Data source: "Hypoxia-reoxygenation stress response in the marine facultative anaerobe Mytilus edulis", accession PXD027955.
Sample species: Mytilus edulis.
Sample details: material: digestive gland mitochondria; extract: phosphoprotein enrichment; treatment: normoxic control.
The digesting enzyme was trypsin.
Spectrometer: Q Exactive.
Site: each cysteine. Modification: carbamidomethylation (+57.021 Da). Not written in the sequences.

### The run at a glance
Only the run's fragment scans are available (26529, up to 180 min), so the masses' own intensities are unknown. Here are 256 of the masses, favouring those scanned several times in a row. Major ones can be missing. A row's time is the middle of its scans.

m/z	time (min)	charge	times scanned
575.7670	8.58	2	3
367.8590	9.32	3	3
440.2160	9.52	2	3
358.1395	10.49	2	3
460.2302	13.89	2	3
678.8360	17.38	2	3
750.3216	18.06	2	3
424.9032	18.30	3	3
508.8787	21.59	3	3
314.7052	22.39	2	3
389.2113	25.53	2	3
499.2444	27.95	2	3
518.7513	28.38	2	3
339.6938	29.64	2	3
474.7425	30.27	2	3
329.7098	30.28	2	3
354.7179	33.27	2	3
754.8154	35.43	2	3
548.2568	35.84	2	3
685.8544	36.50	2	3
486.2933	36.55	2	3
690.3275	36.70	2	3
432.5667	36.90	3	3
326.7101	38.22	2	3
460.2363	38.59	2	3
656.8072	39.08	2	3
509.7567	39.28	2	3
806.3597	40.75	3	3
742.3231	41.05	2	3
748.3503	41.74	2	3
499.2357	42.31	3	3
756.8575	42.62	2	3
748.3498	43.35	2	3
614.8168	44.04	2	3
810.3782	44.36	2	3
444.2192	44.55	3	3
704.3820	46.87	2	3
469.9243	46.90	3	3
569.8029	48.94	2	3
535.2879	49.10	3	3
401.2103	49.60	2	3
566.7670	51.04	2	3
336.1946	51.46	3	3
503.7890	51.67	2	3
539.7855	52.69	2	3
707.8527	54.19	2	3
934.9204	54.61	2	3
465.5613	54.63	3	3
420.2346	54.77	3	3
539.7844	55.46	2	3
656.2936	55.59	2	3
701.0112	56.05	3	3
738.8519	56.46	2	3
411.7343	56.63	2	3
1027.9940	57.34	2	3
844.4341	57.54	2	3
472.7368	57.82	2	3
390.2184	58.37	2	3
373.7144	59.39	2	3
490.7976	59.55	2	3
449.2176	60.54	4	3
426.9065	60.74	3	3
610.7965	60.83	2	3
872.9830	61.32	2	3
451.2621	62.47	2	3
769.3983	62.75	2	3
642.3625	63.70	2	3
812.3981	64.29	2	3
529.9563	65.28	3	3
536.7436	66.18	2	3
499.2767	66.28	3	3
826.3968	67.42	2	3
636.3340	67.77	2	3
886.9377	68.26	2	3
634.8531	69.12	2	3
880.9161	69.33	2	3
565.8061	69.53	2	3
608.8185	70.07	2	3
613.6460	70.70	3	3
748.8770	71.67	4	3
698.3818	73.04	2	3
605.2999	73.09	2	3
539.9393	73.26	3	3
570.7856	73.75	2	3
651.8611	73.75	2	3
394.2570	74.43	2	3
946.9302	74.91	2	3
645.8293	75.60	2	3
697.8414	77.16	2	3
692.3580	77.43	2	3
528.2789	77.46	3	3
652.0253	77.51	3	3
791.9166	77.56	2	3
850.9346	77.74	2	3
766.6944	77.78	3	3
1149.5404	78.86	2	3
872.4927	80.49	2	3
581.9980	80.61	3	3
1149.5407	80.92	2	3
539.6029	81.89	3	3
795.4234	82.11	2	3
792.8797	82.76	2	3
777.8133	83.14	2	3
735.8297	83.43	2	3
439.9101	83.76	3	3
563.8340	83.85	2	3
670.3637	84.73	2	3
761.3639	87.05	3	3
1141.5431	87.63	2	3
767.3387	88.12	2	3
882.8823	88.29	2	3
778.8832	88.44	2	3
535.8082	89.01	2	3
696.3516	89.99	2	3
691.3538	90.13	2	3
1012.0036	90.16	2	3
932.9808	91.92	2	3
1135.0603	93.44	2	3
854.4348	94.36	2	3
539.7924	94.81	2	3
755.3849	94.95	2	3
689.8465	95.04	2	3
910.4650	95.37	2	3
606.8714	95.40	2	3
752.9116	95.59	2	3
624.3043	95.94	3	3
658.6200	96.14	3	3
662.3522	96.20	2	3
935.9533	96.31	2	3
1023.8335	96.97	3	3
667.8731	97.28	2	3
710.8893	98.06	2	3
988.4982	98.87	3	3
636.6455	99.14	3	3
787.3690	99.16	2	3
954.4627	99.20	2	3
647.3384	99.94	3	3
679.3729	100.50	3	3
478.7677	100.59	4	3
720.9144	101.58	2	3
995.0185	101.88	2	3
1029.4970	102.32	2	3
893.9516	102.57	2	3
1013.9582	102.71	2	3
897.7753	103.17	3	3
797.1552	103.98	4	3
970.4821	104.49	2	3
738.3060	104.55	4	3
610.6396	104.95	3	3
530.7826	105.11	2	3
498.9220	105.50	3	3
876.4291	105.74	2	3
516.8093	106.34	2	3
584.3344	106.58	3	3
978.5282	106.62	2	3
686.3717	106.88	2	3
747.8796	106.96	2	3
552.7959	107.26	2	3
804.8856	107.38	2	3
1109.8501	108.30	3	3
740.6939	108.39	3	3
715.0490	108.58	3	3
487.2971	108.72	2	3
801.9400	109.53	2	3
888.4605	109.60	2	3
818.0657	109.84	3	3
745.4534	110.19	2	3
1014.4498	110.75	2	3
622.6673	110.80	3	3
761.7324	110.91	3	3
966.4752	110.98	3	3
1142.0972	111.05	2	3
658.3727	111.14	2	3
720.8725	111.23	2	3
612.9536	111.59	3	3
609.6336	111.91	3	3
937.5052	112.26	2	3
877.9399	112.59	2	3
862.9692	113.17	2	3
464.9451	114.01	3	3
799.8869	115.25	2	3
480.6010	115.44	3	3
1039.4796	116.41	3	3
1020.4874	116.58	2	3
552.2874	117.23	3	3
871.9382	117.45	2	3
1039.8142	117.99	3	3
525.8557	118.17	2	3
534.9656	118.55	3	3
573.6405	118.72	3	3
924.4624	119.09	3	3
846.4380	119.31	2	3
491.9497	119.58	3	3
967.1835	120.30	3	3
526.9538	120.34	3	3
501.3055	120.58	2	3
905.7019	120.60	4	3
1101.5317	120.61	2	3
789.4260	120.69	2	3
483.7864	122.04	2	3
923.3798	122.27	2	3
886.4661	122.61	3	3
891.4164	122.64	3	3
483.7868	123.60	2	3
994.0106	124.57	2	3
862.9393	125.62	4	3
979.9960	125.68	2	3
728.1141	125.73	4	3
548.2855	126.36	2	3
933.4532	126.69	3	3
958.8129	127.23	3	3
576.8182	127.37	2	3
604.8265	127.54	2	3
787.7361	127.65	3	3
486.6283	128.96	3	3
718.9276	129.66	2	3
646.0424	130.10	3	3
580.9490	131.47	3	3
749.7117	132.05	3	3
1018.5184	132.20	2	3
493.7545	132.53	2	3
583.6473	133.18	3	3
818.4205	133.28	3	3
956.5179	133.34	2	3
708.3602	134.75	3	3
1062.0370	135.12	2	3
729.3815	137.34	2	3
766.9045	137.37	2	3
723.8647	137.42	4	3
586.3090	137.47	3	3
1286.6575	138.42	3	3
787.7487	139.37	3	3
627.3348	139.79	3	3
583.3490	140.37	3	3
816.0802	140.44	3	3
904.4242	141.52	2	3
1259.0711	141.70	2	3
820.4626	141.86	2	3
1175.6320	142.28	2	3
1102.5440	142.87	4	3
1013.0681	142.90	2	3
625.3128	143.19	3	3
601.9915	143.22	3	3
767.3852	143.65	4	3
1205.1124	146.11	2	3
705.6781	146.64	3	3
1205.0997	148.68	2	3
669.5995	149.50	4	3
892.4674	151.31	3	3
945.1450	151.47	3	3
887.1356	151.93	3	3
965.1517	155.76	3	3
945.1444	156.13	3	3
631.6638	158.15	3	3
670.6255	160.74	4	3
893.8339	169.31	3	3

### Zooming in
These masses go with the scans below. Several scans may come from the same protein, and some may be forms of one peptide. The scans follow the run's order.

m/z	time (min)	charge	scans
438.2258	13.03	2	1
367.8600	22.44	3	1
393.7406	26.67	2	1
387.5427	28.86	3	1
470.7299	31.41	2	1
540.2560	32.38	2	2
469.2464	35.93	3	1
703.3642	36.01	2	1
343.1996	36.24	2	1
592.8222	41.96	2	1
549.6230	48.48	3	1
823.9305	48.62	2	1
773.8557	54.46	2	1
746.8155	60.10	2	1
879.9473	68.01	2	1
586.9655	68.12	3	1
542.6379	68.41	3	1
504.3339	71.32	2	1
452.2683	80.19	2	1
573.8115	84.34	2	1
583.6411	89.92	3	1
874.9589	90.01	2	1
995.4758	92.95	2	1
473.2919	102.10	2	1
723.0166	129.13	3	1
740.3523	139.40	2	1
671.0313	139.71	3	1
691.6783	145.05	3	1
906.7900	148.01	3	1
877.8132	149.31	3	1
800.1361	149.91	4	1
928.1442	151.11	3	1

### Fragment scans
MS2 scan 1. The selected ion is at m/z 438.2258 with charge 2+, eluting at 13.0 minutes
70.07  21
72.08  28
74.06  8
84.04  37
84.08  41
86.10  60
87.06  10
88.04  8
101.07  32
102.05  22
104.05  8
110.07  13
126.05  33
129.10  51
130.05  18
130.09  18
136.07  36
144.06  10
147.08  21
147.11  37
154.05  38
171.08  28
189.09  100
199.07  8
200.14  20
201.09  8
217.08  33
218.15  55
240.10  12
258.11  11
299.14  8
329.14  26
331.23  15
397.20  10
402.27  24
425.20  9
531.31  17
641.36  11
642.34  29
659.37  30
Peak identities: 147.11 is y1 | 218.15 is y2 | 331.23 is y3 | 402.27 is y4 | 531.31 is y5 | 659.37 is y6 | 217.08 is b2 | 129.10 is y1-18 | 130.09 is y1-17 | 200.14 is y2-18 | 641.36 is y6-18 | 642.34 is y6-17 | 199.07 is b2-18 | 189.09 is a2 | 201.09 is int. EA | 240.10 is int. EQ-18 | 258.11 is int. EQ | 329.14 is int. QEA | 84.04 is E-18 immonium | 84.08 is K-17 immonium | 86.10 is L/I immonium | 101.07 is Q immonium | 102.05 is E immonium
Proposed peptide: SEQEAIAK
Conf.: very strong, 99%

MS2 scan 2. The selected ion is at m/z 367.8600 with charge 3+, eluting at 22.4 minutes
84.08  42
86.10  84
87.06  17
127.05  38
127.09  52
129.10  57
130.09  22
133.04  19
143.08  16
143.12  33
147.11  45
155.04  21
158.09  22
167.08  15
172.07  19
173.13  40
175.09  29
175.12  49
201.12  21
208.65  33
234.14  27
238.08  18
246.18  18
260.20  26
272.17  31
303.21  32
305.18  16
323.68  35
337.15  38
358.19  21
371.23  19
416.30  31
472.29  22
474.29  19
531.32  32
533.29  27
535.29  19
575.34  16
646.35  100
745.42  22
Peak identities: 175.12 is y1 | 303.21 is y2 | 416.30 is y3 | 208.65 is y3^2+ | 531.32 is y4 | 646.35 is y5 | 323.68 is y5^2+ | 745.42 is y6 | 172.07 is b2 | 158.09 is y1-17 | 155.04 is b2-17 | 84.08 is K-17 immonium | 86.10 is L/I immonium | 87.06 is N immonium
Proposed peptide: GNNAVDDIKR
Conf.: very strong, 99%

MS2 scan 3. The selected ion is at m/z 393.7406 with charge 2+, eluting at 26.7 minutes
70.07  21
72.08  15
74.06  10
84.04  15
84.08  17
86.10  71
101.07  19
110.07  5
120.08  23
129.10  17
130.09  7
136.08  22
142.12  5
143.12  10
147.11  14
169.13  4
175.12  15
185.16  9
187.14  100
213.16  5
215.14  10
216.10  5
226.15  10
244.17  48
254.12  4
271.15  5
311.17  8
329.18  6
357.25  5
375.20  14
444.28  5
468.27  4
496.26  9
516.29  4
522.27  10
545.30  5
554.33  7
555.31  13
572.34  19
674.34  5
Peak identities: 147.11 is y1 | 244.17 is y2 | 357.25 is y3 | 444.28 is y4 | 572.34 is y5 | 215.14 is b2 | 129.10 is y1-18 | 130.09 is y1-17 | 226.15 is y2-18 | 554.33 is y5-18 | 555.31 is y5-17 | 74.06 is a1 | 187.14 is a2 | 216.10 is int. QS | 311.17 is int. IQS-18 | 329.18 is int. IQS | 70.07 is P immonium | 84.04 is Q-17 immonium | 84.08 is K-17 immonium | 86.10 is L/I immonium | 101.07 is Q immonium
Proposed peptide: TIQSLPK
Conf.: very strong, 99%

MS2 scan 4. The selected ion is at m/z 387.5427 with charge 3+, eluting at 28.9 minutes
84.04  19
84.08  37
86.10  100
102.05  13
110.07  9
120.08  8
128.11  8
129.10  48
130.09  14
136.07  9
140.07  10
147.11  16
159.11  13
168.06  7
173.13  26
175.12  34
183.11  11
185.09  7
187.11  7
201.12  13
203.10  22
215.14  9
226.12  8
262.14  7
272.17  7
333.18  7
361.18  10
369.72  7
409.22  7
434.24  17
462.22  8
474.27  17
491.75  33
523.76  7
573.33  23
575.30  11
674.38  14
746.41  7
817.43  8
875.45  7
Peak identities: 147.11 is y1 | 262.14 is y2 | 333.18 is y3 | 462.22 is y4 | 575.30 is y5 | 817.43 is y7 | 409.22 is y7^2+ | 129.10 is y1-18 | 130.09 is y1-17 | 203.10 is a2 | 84.04 is E-18 immonium | 84.08 is K-17 immonium | 86.10 is L/I immonium | 102.05 is E immonium
Proposed peptide: TEINKLEADK
Conf.: very strong, 98%

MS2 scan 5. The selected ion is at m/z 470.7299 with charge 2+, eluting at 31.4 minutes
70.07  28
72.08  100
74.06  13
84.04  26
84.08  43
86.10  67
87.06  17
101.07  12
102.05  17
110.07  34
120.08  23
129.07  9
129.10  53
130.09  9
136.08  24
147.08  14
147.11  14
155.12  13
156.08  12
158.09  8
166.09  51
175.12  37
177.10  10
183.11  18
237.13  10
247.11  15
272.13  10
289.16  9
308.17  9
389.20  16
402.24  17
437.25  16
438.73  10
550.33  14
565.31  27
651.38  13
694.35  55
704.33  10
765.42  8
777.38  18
Peak identities: 175.12 is y1 | 289.16 is y2 | 402.24 is y3 | 565.31 is y4 | 694.35 is y5 | 247.11 is b2 | 158.09 is y1-17 | 272.13 is y2-17 | 777.38 is y6-64 | 183.11 is b2-64 | 438.73 is precursor-64^2+ | 72.08 is V immonium | 84.04 is E-18 immonium | 86.10 is L/I immonium | 87.06 is N immonium | 102.05 is E immonium | 136.08 is Y immonium
Proposed peptide: VM(+15.99)EYINR
Conf.: very strong, 99%

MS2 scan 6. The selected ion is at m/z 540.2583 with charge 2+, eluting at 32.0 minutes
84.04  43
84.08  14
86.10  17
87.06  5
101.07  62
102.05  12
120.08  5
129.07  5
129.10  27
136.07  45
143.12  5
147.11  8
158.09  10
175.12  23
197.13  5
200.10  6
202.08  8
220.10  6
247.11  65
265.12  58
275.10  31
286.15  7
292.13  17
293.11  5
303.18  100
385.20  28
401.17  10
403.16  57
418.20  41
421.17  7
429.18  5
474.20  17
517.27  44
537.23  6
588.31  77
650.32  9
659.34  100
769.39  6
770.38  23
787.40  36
Peak identities: 175.12 is y1 | 303.18 is y3 | 418.20 is y4 | 517.27 is y5 | 588.31 is y6 | 659.34 is y7 | 787.40 is y8 | 293.11 is b2 | 421.17 is b3 | 158.09 is y1-17 | 286.15 is y3-17 | 401.17 is y4-17 | 769.39 is y8-18 | 770.38 is y8-17 | 385.20 is y8-18^2+ | 275.10 is b2-18 | 403.16 is b3-18 | 474.20 is b4-18 | 102.05 is a1 | 265.12 is a2 | 129.07 is int. GA | 200.10 is int. QA | 292.13 is int. YQ | 84.04 is E-18 immonium | 101.07 is Q immonium | 136.07 is Y immonium
Proposed peptide: EYQAAVDGAR
Conf.: very strong, 99%

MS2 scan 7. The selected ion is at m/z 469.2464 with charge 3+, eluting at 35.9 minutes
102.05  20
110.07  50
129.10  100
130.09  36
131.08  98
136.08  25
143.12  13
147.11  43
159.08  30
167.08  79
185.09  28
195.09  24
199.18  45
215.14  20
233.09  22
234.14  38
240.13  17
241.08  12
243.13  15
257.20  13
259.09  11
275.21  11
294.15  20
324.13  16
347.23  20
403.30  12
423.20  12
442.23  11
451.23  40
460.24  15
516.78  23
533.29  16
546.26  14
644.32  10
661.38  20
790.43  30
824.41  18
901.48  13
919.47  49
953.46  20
Peak identities: 147.11 is y1 | 275.21 is y2 | 403.30 is y3 | 661.38 is y5 | 790.43 is y6 | 919.47 is y7 | 460.24 is y7^2+ | 516.78 is y8^2+ | 129.10 is y1-18 | 130.09 is y1-17 | 257.20 is y2-18 | 451.23 is y7-18^2+ | 102.05 is a1 | 233.09 is a2
Proposed peptide: EMLIEEEEKKK
Conf.: very strong, 98%
Probable second peptide in the scan: SAVGHEYQADLSK, charge 3, m/z 468.90; its peaks: 159.08 is b2 | 234.14 is y2 | 347.23 is y3 | 533.29 is y5 | 824.41 is y7 | 953.46 is y8

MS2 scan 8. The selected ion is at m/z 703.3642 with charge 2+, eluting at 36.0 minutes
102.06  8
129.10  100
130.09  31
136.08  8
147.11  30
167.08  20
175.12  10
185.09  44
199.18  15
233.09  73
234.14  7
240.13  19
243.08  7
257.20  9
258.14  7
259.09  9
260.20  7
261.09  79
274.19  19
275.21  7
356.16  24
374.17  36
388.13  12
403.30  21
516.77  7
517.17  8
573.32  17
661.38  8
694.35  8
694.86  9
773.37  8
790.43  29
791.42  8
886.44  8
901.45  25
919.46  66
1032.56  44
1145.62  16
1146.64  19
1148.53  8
Same neutral mass as scan 7, in a different charge state and at about the same time. Recurring here: that scan's y1, y2, y3, y5, y6, y7 and y8^2+.
Peak identities: 147.11 is y1 | 275.21 is y2 | 403.30 is y3 | 661.38 is y5 | 790.43 is y6 | 919.46 is y7 | 1032.56 is y8 | 516.77 is y8^2+ | 1145.62 is y9 | 573.32 is y9^2+ | 261.09 is b2 | 374.17 is b3 | 129.10 is y1-18 | 130.09 is y1-17 | 257.20 is y2-18 | 901.45 is y7-18 | 243.08 is b2-18 | 356.16 is b3-18 | 102.06 is a1 | 233.09 is a2 | 694.35 is precursor-18^2+ | 240.13 is int. EK-18 | 258.14 is int. EK | 259.09 is int. EE | 388.13 is int. EEE | 517.17 is int. EEEE | 694.86 is precursor-18^2+ 13C
Proposed peptide: EMLIEEEEKKK
Conf.: very strong, 99%

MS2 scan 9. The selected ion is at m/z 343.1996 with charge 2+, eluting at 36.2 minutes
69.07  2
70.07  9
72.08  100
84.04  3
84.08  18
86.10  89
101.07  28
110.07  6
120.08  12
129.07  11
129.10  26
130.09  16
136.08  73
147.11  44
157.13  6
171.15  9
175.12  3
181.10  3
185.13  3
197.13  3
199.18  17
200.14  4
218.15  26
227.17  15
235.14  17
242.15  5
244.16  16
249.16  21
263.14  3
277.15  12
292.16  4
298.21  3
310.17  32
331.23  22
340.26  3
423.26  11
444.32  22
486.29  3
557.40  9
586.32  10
Peak identities: none made
Proposed peptide: no peptide assigned

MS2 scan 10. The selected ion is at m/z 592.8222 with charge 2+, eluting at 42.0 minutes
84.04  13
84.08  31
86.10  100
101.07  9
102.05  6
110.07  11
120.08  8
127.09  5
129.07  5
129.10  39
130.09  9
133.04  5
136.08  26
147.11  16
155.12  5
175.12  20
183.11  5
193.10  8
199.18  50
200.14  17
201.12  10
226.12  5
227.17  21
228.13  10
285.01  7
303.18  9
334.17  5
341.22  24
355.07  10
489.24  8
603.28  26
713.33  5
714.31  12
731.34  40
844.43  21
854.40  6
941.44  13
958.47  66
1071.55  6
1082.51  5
Peak identities: 175.12 is y1 | 303.18 is y2 | 489.24 is y4 | 603.28 is y5 | 731.34 is y6 | 844.43 is y7 | 958.47 is y8 | 1071.55 is y9 | 227.17 is b2 | 341.22 is b3 | 713.33 is y6-18 | 714.31 is y6-17 | 941.44 is y8-17 | 199.18 is a2 | 200.14 is int. IN-28 | 228.13 is int. IN | 84.04 is E-18 immonium | 86.10 is L/I immonium | 101.07 is Q immonium | 102.05 is E immonium
Proposed peptide: IINIQNGEQR
Conf.: very strong, 99%

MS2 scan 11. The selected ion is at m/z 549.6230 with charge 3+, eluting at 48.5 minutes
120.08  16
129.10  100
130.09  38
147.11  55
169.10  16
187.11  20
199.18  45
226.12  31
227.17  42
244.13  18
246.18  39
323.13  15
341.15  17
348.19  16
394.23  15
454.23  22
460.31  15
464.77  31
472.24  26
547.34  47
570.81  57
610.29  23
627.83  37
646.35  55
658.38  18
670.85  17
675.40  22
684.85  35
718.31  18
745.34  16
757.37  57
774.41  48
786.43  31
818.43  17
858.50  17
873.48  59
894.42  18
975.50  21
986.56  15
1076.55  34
Peak identities: 147.11 is y1 | 246.18 is y2 | 460.31 is y4 | 547.34 is y5 | 675.40 is y6 | 975.50 is y9 | 1076.55 is y10 | 774.41 is y14^2+ | 129.10 is y1-18 | 130.09 is y1-17 | 658.38 is y6-17 | 786.43 is y7-17 | 187.11 is a2 | 472.24 is int. DDKL
Proposed peptide: VDDKLTGDQQSTIVK
Conf.: very strong, 99%

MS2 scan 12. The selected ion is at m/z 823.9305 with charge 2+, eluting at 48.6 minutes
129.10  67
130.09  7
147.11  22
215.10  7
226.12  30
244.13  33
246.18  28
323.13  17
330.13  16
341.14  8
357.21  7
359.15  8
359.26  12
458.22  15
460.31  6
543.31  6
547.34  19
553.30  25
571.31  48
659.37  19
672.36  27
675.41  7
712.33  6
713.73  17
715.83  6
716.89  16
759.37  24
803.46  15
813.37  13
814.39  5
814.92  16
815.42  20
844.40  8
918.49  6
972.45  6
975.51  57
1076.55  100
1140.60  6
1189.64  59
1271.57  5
The same neutral mass as scan 11, at another charge and at about the same time. The peaks in common include scan 11's y1, y2, y4, y5, y6, y9 and y10.
Peak identities: 147.11 is y1 | 246.18 is y2 | 359.26 is y3 | 460.31 is y4 | 547.34 is y5 | 675.41 is y6 | 803.46 is y7 | 918.49 is y8 | 975.51 is y9 | 1076.55 is y10 | 1189.64 is y11 | 659.37 is y12^2+ | 716.89 is y13^2+ | 215.10 is b2 | 330.13 is b3 | 458.22 is b4 | 571.31 is b5 | 672.36 is b6 | 844.40 is b8 | 972.45 is b9 | 129.10 is y1-18 | 130.09 is y1-17 | 553.30 is b5-18 | 1271.57 is b12-17 | 543.31 is a5 | 814.92 is precursor-18^2+ | 815.42 is precursor-17^2+ | 244.13 is int. DK | 357.21 is int. DKL | 359.15 is int. DDK
Proposed peptide: VDDKLTGDQQSTIVK
Conf.: very strong, 99%

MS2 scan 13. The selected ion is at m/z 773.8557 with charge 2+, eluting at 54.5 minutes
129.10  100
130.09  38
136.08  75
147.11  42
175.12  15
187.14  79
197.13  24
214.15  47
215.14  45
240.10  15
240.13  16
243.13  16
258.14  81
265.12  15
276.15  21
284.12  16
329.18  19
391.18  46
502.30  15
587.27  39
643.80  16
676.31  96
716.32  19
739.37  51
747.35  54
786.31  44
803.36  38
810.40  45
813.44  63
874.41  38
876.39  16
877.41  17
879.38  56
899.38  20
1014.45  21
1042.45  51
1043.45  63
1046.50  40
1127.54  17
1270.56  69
Peak identities: 147.11 is y1 | 276.15 is y2 | 391.18 is y3 | 587.27 is b5 | 716.32 is b6 | 879.38 is b7 | 1042.45 is b8 | 1270.56 is b10 | 129.10 is y1-18 | 130.09 is y1-17 | 258.14 is y2-18 | 1014.45 is a8 | 136.08 is Y immonium | 1043.45 is b8 13C
Proposed peptide: TVRDDEYYIDEK with an M+1 precursor
Conf.: very strong, 99%

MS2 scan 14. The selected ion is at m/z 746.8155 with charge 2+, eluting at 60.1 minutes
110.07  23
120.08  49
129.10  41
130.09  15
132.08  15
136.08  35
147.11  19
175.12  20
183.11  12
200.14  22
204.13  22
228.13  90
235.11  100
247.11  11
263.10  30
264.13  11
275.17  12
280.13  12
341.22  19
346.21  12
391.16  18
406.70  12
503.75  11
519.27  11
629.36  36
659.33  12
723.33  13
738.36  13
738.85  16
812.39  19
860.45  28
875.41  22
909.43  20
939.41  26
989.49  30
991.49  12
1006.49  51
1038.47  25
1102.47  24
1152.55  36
Peak identities: 147.11 is y1 | 204.13 is y2 | 275.17 is y3 | 346.21 is y4 | 723.33 is y7 | 939.41 is y9 | 1102.47 is y10 | 263.10 is b2 | 391.16 is b3 | 129.10 is y1-18 | 130.09 is y1-17 | 659.33 is y7-64 | 875.41 is y9-64 | 1038.47 is y10-64 | 235.11 is a2 | 120.08 is F immonium | 136.08 is Y immonium
Proposed peptide: DFQYSETEM(+15.99)AAGK
Conf.: very strong, 99%

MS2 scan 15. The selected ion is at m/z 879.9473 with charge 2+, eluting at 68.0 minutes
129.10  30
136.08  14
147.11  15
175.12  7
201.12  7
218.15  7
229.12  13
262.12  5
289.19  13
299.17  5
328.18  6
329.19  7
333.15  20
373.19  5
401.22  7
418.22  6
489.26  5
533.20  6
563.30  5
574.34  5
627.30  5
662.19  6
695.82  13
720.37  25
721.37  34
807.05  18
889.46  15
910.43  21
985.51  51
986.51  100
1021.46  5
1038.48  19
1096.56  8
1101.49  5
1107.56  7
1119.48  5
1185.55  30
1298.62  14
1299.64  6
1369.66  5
Peak identities: 147.11 is y1 | 218.15 is y2 | 289.19 is y3 | 418.22 is y4 | 489.26 is y5 | 910.43 is y9 | 1038.48 is y10 | 1185.55 is y11 | 1298.62 is y12 | 1369.66 is y13 | 574.34 is b5 | 1107.56 is b10 | 129.10 is y1-18 | 201.12 is y2-17 | 1021.46 is y10-17 | 373.19 is b3-17 | 627.30 is b11-17^2+ | 299.17 is int. NAL | 333.15 is int. FNA | 136.08 is Y immonium
Proposed peptide: KFNALFQSGNYAEAAK
Conf.: very strong, 99%

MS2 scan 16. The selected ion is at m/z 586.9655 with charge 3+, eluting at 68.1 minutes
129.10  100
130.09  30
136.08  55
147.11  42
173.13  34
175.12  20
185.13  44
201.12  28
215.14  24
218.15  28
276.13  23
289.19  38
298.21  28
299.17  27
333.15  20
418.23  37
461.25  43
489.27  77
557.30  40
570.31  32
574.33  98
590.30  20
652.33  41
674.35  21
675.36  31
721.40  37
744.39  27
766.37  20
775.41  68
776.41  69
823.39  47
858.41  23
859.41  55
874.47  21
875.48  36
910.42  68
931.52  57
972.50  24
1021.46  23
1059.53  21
The same neutral mass as scan 15, at another charge and at about the same time. The peaks in common include that scan's b5, y1, y2, y3, y4, y5 and y9.
Peak identities: 147.11 is y1 | 218.15 is y2 | 289.19 is y3 | 418.23 is y4 | 489.27 is y5 | 652.33 is y6 | 766.37 is y7 | 823.39 is y8 | 910.42 is y9 | 461.25 is b4 | 574.33 is b5 | 721.40 is b6 | 129.10 is y1-18 | 130.09 is y1-17 | 201.12 is y2-17 | 1021.46 is y10-17 | 557.30 is b5-17 | 185.13 is int. AL | 276.13 is int. FQ | 299.17 is int. NAL | 333.15 is int. FNA | 136.08 is Y immonium
Proposed peptide: KFNALFQSGNYAEAAK
Conf.: very strong, 99%

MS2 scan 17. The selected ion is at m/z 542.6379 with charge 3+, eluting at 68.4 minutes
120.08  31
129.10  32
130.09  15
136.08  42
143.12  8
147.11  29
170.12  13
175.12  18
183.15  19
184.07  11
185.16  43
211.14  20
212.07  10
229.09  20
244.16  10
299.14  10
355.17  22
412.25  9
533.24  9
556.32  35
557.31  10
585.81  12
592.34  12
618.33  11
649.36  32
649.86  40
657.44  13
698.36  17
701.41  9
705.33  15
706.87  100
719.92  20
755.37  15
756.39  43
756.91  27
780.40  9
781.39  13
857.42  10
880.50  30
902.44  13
Peak identities: 175.12 is y1 | 556.32 is y5 | 880.50 is y8 | 592.34 is y10^2+ | 649.36 is y11^2+ | 706.87 is y12^2+ | 698.36 is y12-17^2+ | 185.16 is a2 | 533.24 is int. DNFR | 120.08 is F immonium | 649.86 is y11^2+ 13C
Proposed peptide: LVDNFRPVQPLNGR with an M+1 precursor
Conf.: strong, 90%

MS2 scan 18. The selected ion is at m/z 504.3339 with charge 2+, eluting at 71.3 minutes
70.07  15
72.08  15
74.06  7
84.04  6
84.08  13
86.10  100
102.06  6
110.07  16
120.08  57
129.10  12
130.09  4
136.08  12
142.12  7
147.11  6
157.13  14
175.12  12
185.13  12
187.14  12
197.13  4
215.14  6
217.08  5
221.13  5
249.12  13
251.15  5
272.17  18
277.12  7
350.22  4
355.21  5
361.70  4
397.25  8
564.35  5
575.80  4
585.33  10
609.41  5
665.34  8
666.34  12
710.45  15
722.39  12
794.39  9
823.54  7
Peak identities: 147.11 is y1 | 397.25 is y3 | 609.41 is y5 | 710.45 is y6 | 823.54 is y7 | 185.13 is b2 | 129.10 is y1-18 | 130.09 is y1-17 | 157.13 is a2 | 187.14 is int. IT-28 | 197.13 is int. IT-18 | 215.14 is int. IT | 251.15 is int. HL | 350.22 is int. LVH | 72.08 is V immonium | 74.06 is T immonium | 84.08 is K-17 immonium | 86.10 is L/I immonium | 110.07 is H immonium
Proposed peptide: LAITLVHLK
Conf.: very strong, 99%

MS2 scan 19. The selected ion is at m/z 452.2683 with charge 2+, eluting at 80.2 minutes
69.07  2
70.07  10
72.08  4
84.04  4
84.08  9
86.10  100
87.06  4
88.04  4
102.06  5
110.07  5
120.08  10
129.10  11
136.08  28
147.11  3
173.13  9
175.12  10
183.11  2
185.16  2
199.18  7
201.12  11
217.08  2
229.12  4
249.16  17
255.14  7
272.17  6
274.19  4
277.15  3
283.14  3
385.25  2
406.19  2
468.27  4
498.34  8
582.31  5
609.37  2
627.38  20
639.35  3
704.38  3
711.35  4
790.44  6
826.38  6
Peak identities: 175.12 is y1 | 272.17 is y2 | 385.25 is y3 | 498.34 is y4 | 627.38 is y5 | 790.44 is y6 | 277.15 is b2 | 406.19 is b3 | 255.14 is y2-17 | 609.37 is y5-18 | 249.16 is a2 | 70.07 is P immonium | 84.04 is E-18 immonium | 86.10 is L/I immonium | 102.06 is E immonium | 136.08 is Y immonium
Proposed peptide: LYELIPR
Conf.: very strong, 99%

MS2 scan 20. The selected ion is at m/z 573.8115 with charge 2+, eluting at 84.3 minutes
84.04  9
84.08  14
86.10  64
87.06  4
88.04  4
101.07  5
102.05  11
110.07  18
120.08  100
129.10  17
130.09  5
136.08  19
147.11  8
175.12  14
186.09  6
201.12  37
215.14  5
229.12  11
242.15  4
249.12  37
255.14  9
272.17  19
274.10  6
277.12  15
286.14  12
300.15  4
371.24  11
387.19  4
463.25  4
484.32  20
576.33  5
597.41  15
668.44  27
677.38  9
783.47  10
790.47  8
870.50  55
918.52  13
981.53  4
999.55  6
Peak identities: 175.12 is y1 | 272.17 is y2 | 371.24 is y3 | 484.32 is y4 | 597.41 is y5 | 668.44 is y6 | 783.47 is y7 | 870.50 is y8 | 999.55 is y9 | 277.12 is b2 | 255.14 is y2-17 | 981.53 is y9-18 | 249.12 is a2 | 274.10 is int. SDA | 300.15 is int. DAL | 387.19 is int. SDAL | 84.04 is E-18 immonium | 86.10 is L/I immonium | 88.04 is D immonium | 102.05 is E immonium | 120.08 is F immonium
Proposed peptide: FESDALLVPR
Conf.: very strong, 99%

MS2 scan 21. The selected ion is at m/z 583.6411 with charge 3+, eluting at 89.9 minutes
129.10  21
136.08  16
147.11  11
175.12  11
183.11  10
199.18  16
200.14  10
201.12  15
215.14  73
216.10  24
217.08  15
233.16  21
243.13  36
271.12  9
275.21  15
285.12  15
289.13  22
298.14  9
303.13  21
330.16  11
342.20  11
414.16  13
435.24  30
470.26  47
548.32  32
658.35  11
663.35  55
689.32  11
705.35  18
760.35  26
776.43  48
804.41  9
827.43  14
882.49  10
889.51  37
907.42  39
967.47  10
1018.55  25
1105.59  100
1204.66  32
Peak identities: 147.11 is y1 | 275.21 is y2 | 435.24 is y3 | 548.32 is y4 | 663.35 is y5 | 776.43 is y6 | 889.51 is y7 | 1018.55 is y8 | 1105.59 is y9 | 1204.66 is y10 | 243.13 is b2 | 330.16 is b3 | 129.10 is y1-18 | 658.35 is y11-17^2+ | 215.14 is a2 | 216.10 is int. SQ | 217.08 is int. ES | 285.12 is int. SSQ-18 | 289.13 is int. CK | 303.13 is int. SSQ | 342.20 is int. LID
Proposed peptide: LESSQVSELIDLCKK
Conf.: very strong, 99%

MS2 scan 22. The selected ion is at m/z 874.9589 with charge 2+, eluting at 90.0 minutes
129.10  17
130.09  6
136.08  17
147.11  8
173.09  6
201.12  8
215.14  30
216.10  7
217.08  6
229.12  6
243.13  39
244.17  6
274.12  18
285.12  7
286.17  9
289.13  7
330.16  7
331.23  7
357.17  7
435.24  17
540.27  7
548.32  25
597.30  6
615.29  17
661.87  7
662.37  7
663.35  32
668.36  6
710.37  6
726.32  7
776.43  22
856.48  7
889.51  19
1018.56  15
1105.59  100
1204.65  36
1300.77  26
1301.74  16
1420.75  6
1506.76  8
Same neutral mass as scan 21, in a different charge state and at about the same time. The peaks in common include that scan's y1, y3, y4, y5, y6, y7, y9 and y10.
Peak identities: 147.11 is y1 | 435.24 is y3 | 548.32 is y4 | 663.35 is y5 | 776.43 is y6 | 889.51 is y7 | 1105.59 is y9 | 1204.65 is y10 | 1506.76 is y13 | 243.13 is b2 | 330.16 is b3 | 129.10 is y1-18 | 130.09 is y1-17 | 215.14 is a2 | 201.12 is int. ID-28 | 216.10 is int. SQ | 217.08 is int. ES | 229.12 is int. ID | 274.12 is int. LC | 289.13 is int. CK
Proposed peptide: LESSQVSELIDLCKK
Conf.: very strong, 99%

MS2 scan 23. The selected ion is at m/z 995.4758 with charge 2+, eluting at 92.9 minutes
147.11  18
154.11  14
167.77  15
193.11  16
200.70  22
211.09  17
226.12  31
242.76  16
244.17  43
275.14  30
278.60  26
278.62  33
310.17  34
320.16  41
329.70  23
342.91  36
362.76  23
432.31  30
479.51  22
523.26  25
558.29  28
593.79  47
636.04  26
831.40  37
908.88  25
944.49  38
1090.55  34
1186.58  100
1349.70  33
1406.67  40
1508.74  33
Peak identities: 147.11 is y1 | 244.17 is y2 | 558.29 is y5 | 831.40 is y7 | 944.49 is y8 | 1406.67 is y12 | 320.16 is b3
Proposed peptide: TAFYTGNYQLCINEAPK
Conf.: strong, 90%

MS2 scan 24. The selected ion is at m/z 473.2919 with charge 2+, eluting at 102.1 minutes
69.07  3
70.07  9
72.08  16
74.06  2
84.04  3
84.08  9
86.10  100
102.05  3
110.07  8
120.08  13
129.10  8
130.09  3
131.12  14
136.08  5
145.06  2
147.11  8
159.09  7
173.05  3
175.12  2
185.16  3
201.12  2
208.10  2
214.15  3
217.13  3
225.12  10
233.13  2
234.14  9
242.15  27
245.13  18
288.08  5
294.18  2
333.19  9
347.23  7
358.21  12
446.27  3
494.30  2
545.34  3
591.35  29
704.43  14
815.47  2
Peak identities: 147.11 is y1 | 234.14 is y2 | 347.23 is y3 | 494.30 is y4 | 591.35 is y5 | 704.43 is y6 | 242.15 is b2 | 129.10 is y1-18 | 130.09 is y1-17 | 815.47 is y7-17 | 225.12 is b2-17 | 214.15 is a2 | 201.12 is int. IS | 217.13 is int. PF-28 | 245.13 is int. PF | 358.21 is int. IPF | 70.07 is P immonium | 84.04 is Q-17 immonium | 84.08 is K-17 immonium | 86.10 is L/I immonium | 120.08 is F immonium
Proposed peptide: IQIPFISK
Conf.: very strong, 99%

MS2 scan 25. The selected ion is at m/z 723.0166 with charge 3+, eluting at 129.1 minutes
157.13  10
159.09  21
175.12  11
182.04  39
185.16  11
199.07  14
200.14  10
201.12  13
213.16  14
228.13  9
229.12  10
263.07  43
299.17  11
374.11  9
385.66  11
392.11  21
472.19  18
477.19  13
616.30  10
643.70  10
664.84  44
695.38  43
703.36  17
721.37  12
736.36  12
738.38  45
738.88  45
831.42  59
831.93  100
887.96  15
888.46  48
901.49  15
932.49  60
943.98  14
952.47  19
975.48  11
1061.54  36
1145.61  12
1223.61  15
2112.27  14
Peak identities: 175.12 is y1 | 721.37 is y5 | 738.38 is y12^2+ | 831.42 is y13^2+ | 887.96 is y14^2+ | 263.07 is b2 | 392.11 is b3 | 703.36 is y5-18 | 943.98 is y15-17^2+ | 199.07 is b2-64 | 159.09 is W immonium | 738.88 is y12^2+ 13C | 831.93 is y13^2+ 13C | 888.46 is y14^2+ 13C
Proposed peptide: DM(+15.99)ELWAQVLVEDNEFRR with an M+1 precursor
Conf.: strong, 90%

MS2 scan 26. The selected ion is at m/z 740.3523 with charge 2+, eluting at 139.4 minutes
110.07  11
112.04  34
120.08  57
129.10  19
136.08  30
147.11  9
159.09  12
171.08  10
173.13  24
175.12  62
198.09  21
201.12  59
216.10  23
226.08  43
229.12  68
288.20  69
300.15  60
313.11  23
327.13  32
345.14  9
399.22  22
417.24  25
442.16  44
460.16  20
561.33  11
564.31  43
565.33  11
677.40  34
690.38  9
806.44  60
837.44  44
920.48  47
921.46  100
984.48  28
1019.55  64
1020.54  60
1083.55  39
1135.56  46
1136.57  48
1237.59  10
Peak identities: 175.12 is y1 | 288.20 is y2 | 417.24 is y3 | 564.31 is y4 | 677.40 is y5 | 806.44 is y6 | 921.46 is y7 | 1020.54 is y8 | 1135.56 is y9 | 345.14 is b3 | 460.16 is b4 | 226.08 is b2-18 | 327.13 is b3-18 | 442.16 is b4-18 | 216.10 is a2 | 120.08 is F immonium | 1136.57 is y9 13C
Proposed peptide: (+42.01)-SNTDVDELFEIR
Conf.: very strong, 99%

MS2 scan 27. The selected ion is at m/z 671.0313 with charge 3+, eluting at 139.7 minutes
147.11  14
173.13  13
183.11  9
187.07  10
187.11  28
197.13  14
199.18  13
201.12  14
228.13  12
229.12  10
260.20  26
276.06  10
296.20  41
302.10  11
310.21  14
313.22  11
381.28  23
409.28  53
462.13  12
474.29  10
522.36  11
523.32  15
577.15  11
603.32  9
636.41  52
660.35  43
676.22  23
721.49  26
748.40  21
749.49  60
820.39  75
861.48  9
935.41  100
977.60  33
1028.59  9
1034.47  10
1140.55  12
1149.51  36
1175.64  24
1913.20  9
Peak identities: 147.11 is y1 | 260.20 is y2 | 474.29 is y4 | 660.35 is y6 | 820.39 is y7 | 935.41 is y8 | 1034.47 is y9 | 1149.51 is y10 | 310.21 is b3 | 409.28 is b4 | 522.36 is b5 | 636.41 is b7 | 749.49 is b8 | 977.60 is b10 | 381.28 is a4 | 721.49 is a8 | 187.07 is int. GE | 197.13 is int. PV | 201.12 is int. LD-28 | 228.13 is int. IGG | 229.12 is int. LD | 276.06 is int. DC | 296.20 is int. PVV | 302.10 is int. GED | 462.13 is int. DCGE | 523.32 is int. PVVIGG
Proposed peptide: LPVVIGGLLDVDCGEDVIK
Conf.: very strong, 99%

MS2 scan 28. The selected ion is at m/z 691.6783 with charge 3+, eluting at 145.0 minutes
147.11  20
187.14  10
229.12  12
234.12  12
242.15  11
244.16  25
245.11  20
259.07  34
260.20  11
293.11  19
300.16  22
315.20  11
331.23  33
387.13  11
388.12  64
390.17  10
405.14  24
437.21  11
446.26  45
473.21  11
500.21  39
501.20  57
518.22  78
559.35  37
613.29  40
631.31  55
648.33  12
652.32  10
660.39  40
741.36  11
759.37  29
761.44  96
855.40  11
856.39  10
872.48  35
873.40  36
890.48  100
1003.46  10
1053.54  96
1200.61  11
Peak identities: 147.11 is y1 | 260.20 is y2 | 331.23 is y3 | 446.26 is y4 | 559.35 is y5 | 660.39 is y6 | 761.44 is y7 | 890.48 is y8 | 1053.54 is y9 | 1200.61 is y10 | 405.14 is b3 | 518.22 is b4 | 631.31 is b5 | 759.37 is b6 | 873.40 is b7 | 872.48 is y8-18 | 259.07 is b2-17 | 387.13 is b3-18 | 388.12 is b3-17 | 500.21 is b4-18 | 501.20 is b4-17 | 613.29 is b5-18 | 741.36 is b6-18 | 855.40 is b7-18 | 856.39 is b7-17 | 229.12 is int. LD | 242.15 is int. LQ | 293.11 is int. YE | 300.16 is int. LDA | 390.17 is int. M(+15.99)EL
Proposed peptide: QM(+15.99)ELLQNFYETTLDALK
Conf.: very strong, 99%

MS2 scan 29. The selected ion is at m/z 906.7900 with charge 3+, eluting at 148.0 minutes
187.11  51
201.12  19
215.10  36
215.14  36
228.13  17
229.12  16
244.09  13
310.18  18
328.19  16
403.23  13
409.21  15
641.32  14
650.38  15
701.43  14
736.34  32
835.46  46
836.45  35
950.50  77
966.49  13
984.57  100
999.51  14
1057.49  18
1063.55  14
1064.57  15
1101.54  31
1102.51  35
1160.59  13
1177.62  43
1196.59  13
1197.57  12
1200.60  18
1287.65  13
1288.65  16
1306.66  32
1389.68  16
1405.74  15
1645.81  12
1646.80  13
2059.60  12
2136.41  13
Peak identities: none made
Proposed peptide: none found

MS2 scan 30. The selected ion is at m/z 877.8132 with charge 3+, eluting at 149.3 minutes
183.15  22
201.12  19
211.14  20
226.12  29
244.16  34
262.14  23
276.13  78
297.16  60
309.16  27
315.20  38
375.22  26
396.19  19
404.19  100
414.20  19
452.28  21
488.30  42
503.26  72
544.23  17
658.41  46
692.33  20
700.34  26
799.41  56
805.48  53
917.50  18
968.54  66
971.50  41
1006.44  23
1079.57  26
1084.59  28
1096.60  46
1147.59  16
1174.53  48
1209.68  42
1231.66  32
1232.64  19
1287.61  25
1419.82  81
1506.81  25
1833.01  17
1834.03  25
Peak identities: 262.14 is y2 | 375.22 is y3 | 488.30 is y4 | 658.41 is y6 | 805.48 is y7 | 968.54 is y8 | 1096.60 is y9 | 1209.68 is y10 | 1419.82 is y12 | 1833.01 is y17 | 276.13 is b2 | 404.19 is b3 | 503.26 is b4 | 799.41 is b7 | 1079.57 is y9-17 | 183.15 is int. PL-28 | 211.14 is int. PL | 226.12 is int. QP | 297.16 is int. PAQ | 414.20 is int. PGATS | 452.28 is int. PLLQ | 1834.03 is y17 13C
Proposed peptide: FQQVPAQPGATSPLLQYFGILLDK
Conf.: very strong, 99%
Probable second peptide in the scan: AFEEAEKNSPAIIFIDELDAIAPK, charge 3, m/z 877.79; its peaks: 244.16 is y2 | 315.20 is y3 | 971.50 is y9 | 1006.44 is b9 | 1084.59 is y10 | 1174.53 is b11 | 1287.61 is b12

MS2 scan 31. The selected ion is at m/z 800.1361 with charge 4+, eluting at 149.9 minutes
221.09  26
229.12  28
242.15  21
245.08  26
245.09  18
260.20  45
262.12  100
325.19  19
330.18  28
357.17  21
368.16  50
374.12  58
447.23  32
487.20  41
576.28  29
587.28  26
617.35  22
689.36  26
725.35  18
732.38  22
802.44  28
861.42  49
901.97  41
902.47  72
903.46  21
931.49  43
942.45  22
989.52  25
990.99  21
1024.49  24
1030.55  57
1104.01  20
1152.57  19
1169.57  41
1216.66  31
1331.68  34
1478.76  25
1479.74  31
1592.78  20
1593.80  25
Peak identities: 260.20 is y2 | 617.35 is y5 | 732.38 is y6 | 861.42 is y7 | 989.52 is y8 | 1152.57 is y9 | 990.99 is y16^2+ | 903.46 is y22^3+ | 262.12 is b2 | 1104.01 is y18-17^2+ | 245.09 is b2-17 | 357.17 is int. LQD | 374.12 is int. DEE | 487.20 is int. IDEE
Proposed peptide: FNIDEEILQDLKEDVDEYKEDLEDLK
Conf.: strong, 90%

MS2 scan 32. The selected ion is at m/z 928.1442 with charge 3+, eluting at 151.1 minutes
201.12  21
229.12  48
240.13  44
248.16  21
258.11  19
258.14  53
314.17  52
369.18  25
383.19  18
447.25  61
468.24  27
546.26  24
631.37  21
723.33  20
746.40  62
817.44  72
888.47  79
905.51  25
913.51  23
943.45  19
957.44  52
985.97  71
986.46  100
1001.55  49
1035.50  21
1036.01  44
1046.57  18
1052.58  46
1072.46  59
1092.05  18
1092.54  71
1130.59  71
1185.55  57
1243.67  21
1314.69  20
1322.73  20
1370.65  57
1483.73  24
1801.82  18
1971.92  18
Peak identities: 248.16 is y2 | 723.33 is y6 | 957.44 is y8 | 1072.46 is y9 | 1185.55 is y10 | 1370.65 is y12 | 1483.73 is y13 | 985.97 is y18^2+ | 1035.50 is y19^2+ | 1092.05 is y20^2+ | 258.14 is b3 | 240.13 is b3-18 | 468.24 is b5-18 | 986.46 is y18^2+ 13C | 1036.01 is y19^2+ 13C | 1092.54 is y20^2+ 13C
Proposed peptide: VGTLDILVGLSDDLGKLDAYCESVTK with an M+1 precursor
Conf.: strong, 90%

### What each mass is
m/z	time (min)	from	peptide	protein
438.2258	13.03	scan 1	SEQEAIAK	Mitochondrial proton/calcium exchanger protein (A0A8S3T1Q3)
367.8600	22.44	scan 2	GNNAVDDIKR	RDH12 (A0A8S3RUL3)
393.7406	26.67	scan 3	TIQSLPK	Mitochondrial proton/calcium exchanger protein (A0A8S3T1Q3)
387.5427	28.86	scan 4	TEINKLEADK	V-type proton ATPase subunit C (A0A8S3T543)
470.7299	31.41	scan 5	VM(+15.99)EYINR	Clathrin heavy chain (A0A8S3Q3R5)
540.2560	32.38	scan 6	EYQAAVDGAR	Clathrin heavy chain (A0A8S3Q3R5)
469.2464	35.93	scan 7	EMLIEEEEKKK	Mitochondrial proton/calcium exchanger protein (A0A8S3T1Q3)
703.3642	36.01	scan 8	EMLIEEEEKKK	Mitochondrial proton/calcium exchanger protein (A0A8S3T1Q3)
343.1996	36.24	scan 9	unlabelled	-
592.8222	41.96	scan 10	IINIQNGEQR	GDAP1 (A0A8S3RJJ6)
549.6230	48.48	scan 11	VDDKLTGDQQSTIVK	Mitochondrial proton/calcium exchanger protein (A0A8S3T1Q3)
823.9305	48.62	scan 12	VDDKLTGDQQSTIVK	Mitochondrial proton/calcium exchanger protein (A0A8S3T1Q3)
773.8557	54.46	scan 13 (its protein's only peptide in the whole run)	TVRDDEYYIDEK with an M+1 precursor	Arrestin C-terminal-like domain-containing protein (A0A8S3RLR7) (rests on one peptide)
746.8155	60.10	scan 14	DFQYSETEM(+15.99)AAGK	V-type proton ATPase subunit C (A0A8S3T543)
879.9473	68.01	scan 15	KFNALFQSGNYAEAAK	Clathrin heavy chain (A0A8S3Q3R5)
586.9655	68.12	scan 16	KFNALFQSGNYAEAAK	Clathrin heavy chain (A0A8S3Q3R5)
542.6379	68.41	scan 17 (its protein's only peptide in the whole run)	LVDNFRPVQPLNGR with an M+1 precursor	carbonic anhydrase (A0A8S3UJ55) (rests on one peptide)
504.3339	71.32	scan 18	LAITLVHLK	Clathrin heavy chain (A0A8S3Q3R5)
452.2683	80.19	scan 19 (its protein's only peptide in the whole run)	LYELIPR	TMEM173 (A0A8S3UMH5) (rests on one peptide)
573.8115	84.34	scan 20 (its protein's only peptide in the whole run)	FESDALLVPR	APP (A0A8S3RNC5) (rests on one peptide)
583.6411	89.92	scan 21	LESSQVSELIDLCKK	Mitochondrial proton/calcium exchanger protein (A0A8S3T1Q3)
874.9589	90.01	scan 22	LESSQVSELIDLCKK	Mitochondrial proton/calcium exchanger protein (A0A8S3T1Q3)
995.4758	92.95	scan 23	TAFYTGNYQLCINEAPK	Coatomer subunit epsilon (A0A8S3V1B0)
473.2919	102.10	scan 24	IQIPFISK	COP9 signalosome complex subunit 2 (A0A8S3Q247)
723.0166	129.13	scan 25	DM(+15.99)ELWAQVLVEDNEFRR with an M+1 precursor	Clathrin heavy chain (A0A8S3Q3R5)
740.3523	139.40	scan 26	(+42.01)-SNTDVDELFEIR	Coatomer subunit epsilon (A0A8S3V1B0)
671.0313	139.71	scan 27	LPVVIGGLLDVDCGEDVIK	Clathrin heavy chain (A0A8S3Q3R5)
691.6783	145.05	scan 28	QM(+15.99)ELLQNFYETTLDALK	COP9 signalosome complex subunit 2 (A0A8S3Q247)
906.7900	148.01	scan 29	unlabelled	-
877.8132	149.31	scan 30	FQQVPAQPGATSPLLQYFGILLDK	Clathrin heavy chain (A0A8S3Q3R5)
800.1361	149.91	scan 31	FNIDEEILQDLKEDVDEYKEDLEDLK	Mitochondrial proton/calcium exchanger protein (A0A8S3T1Q3)
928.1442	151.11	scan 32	VGTLDILVGLSDDLGKLDAYCESVTK with an M+1 precursor	V-type proton ATPase subunit C (A0A8S3T543)

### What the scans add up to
- Scans 1, 3, 7, 8, 11, 12, 21, 22 and 31: 6 peptides of Mitochondrial proton/calcium exchanger protein (MEDL_37658, A0A8S3T1Q3). These scans cover residues 143-157, 400-406, 435-442, 525-550 and 689-714 of its 744 residues.
- Scans 4, 14 and 32: 3 peptides of V-type proton ATPase subunit C (MEDL_39104, A0A8S3T543). These scans cover residues 15-40 and 220-242 of its 352 residues.
- Scans 5, 6, 15, 16, 18, 25, 27 and 30: 7 peptides of Clathrin heavy chain (MEDL_5852, A0A8S3Q3R5). These scans cover residues 373-388, 407-430, 818-836, 958-974, 1046-1052 and 1258-1276 of its 1706 residues.
- Scans 23 and 26: 2 peptides of Coatomer subunit epsilon (MEDL_60325, A0A8S3V1B0). These scans cover residues 2-30 of its 300 residues.
- Scans 24 and 28: 2 peptides of COP9 signalosome complex subunit 2 (MEDL_5349, A0A8S3Q247). These scans cover residues 118-134 and 363-370 of its 436 residues.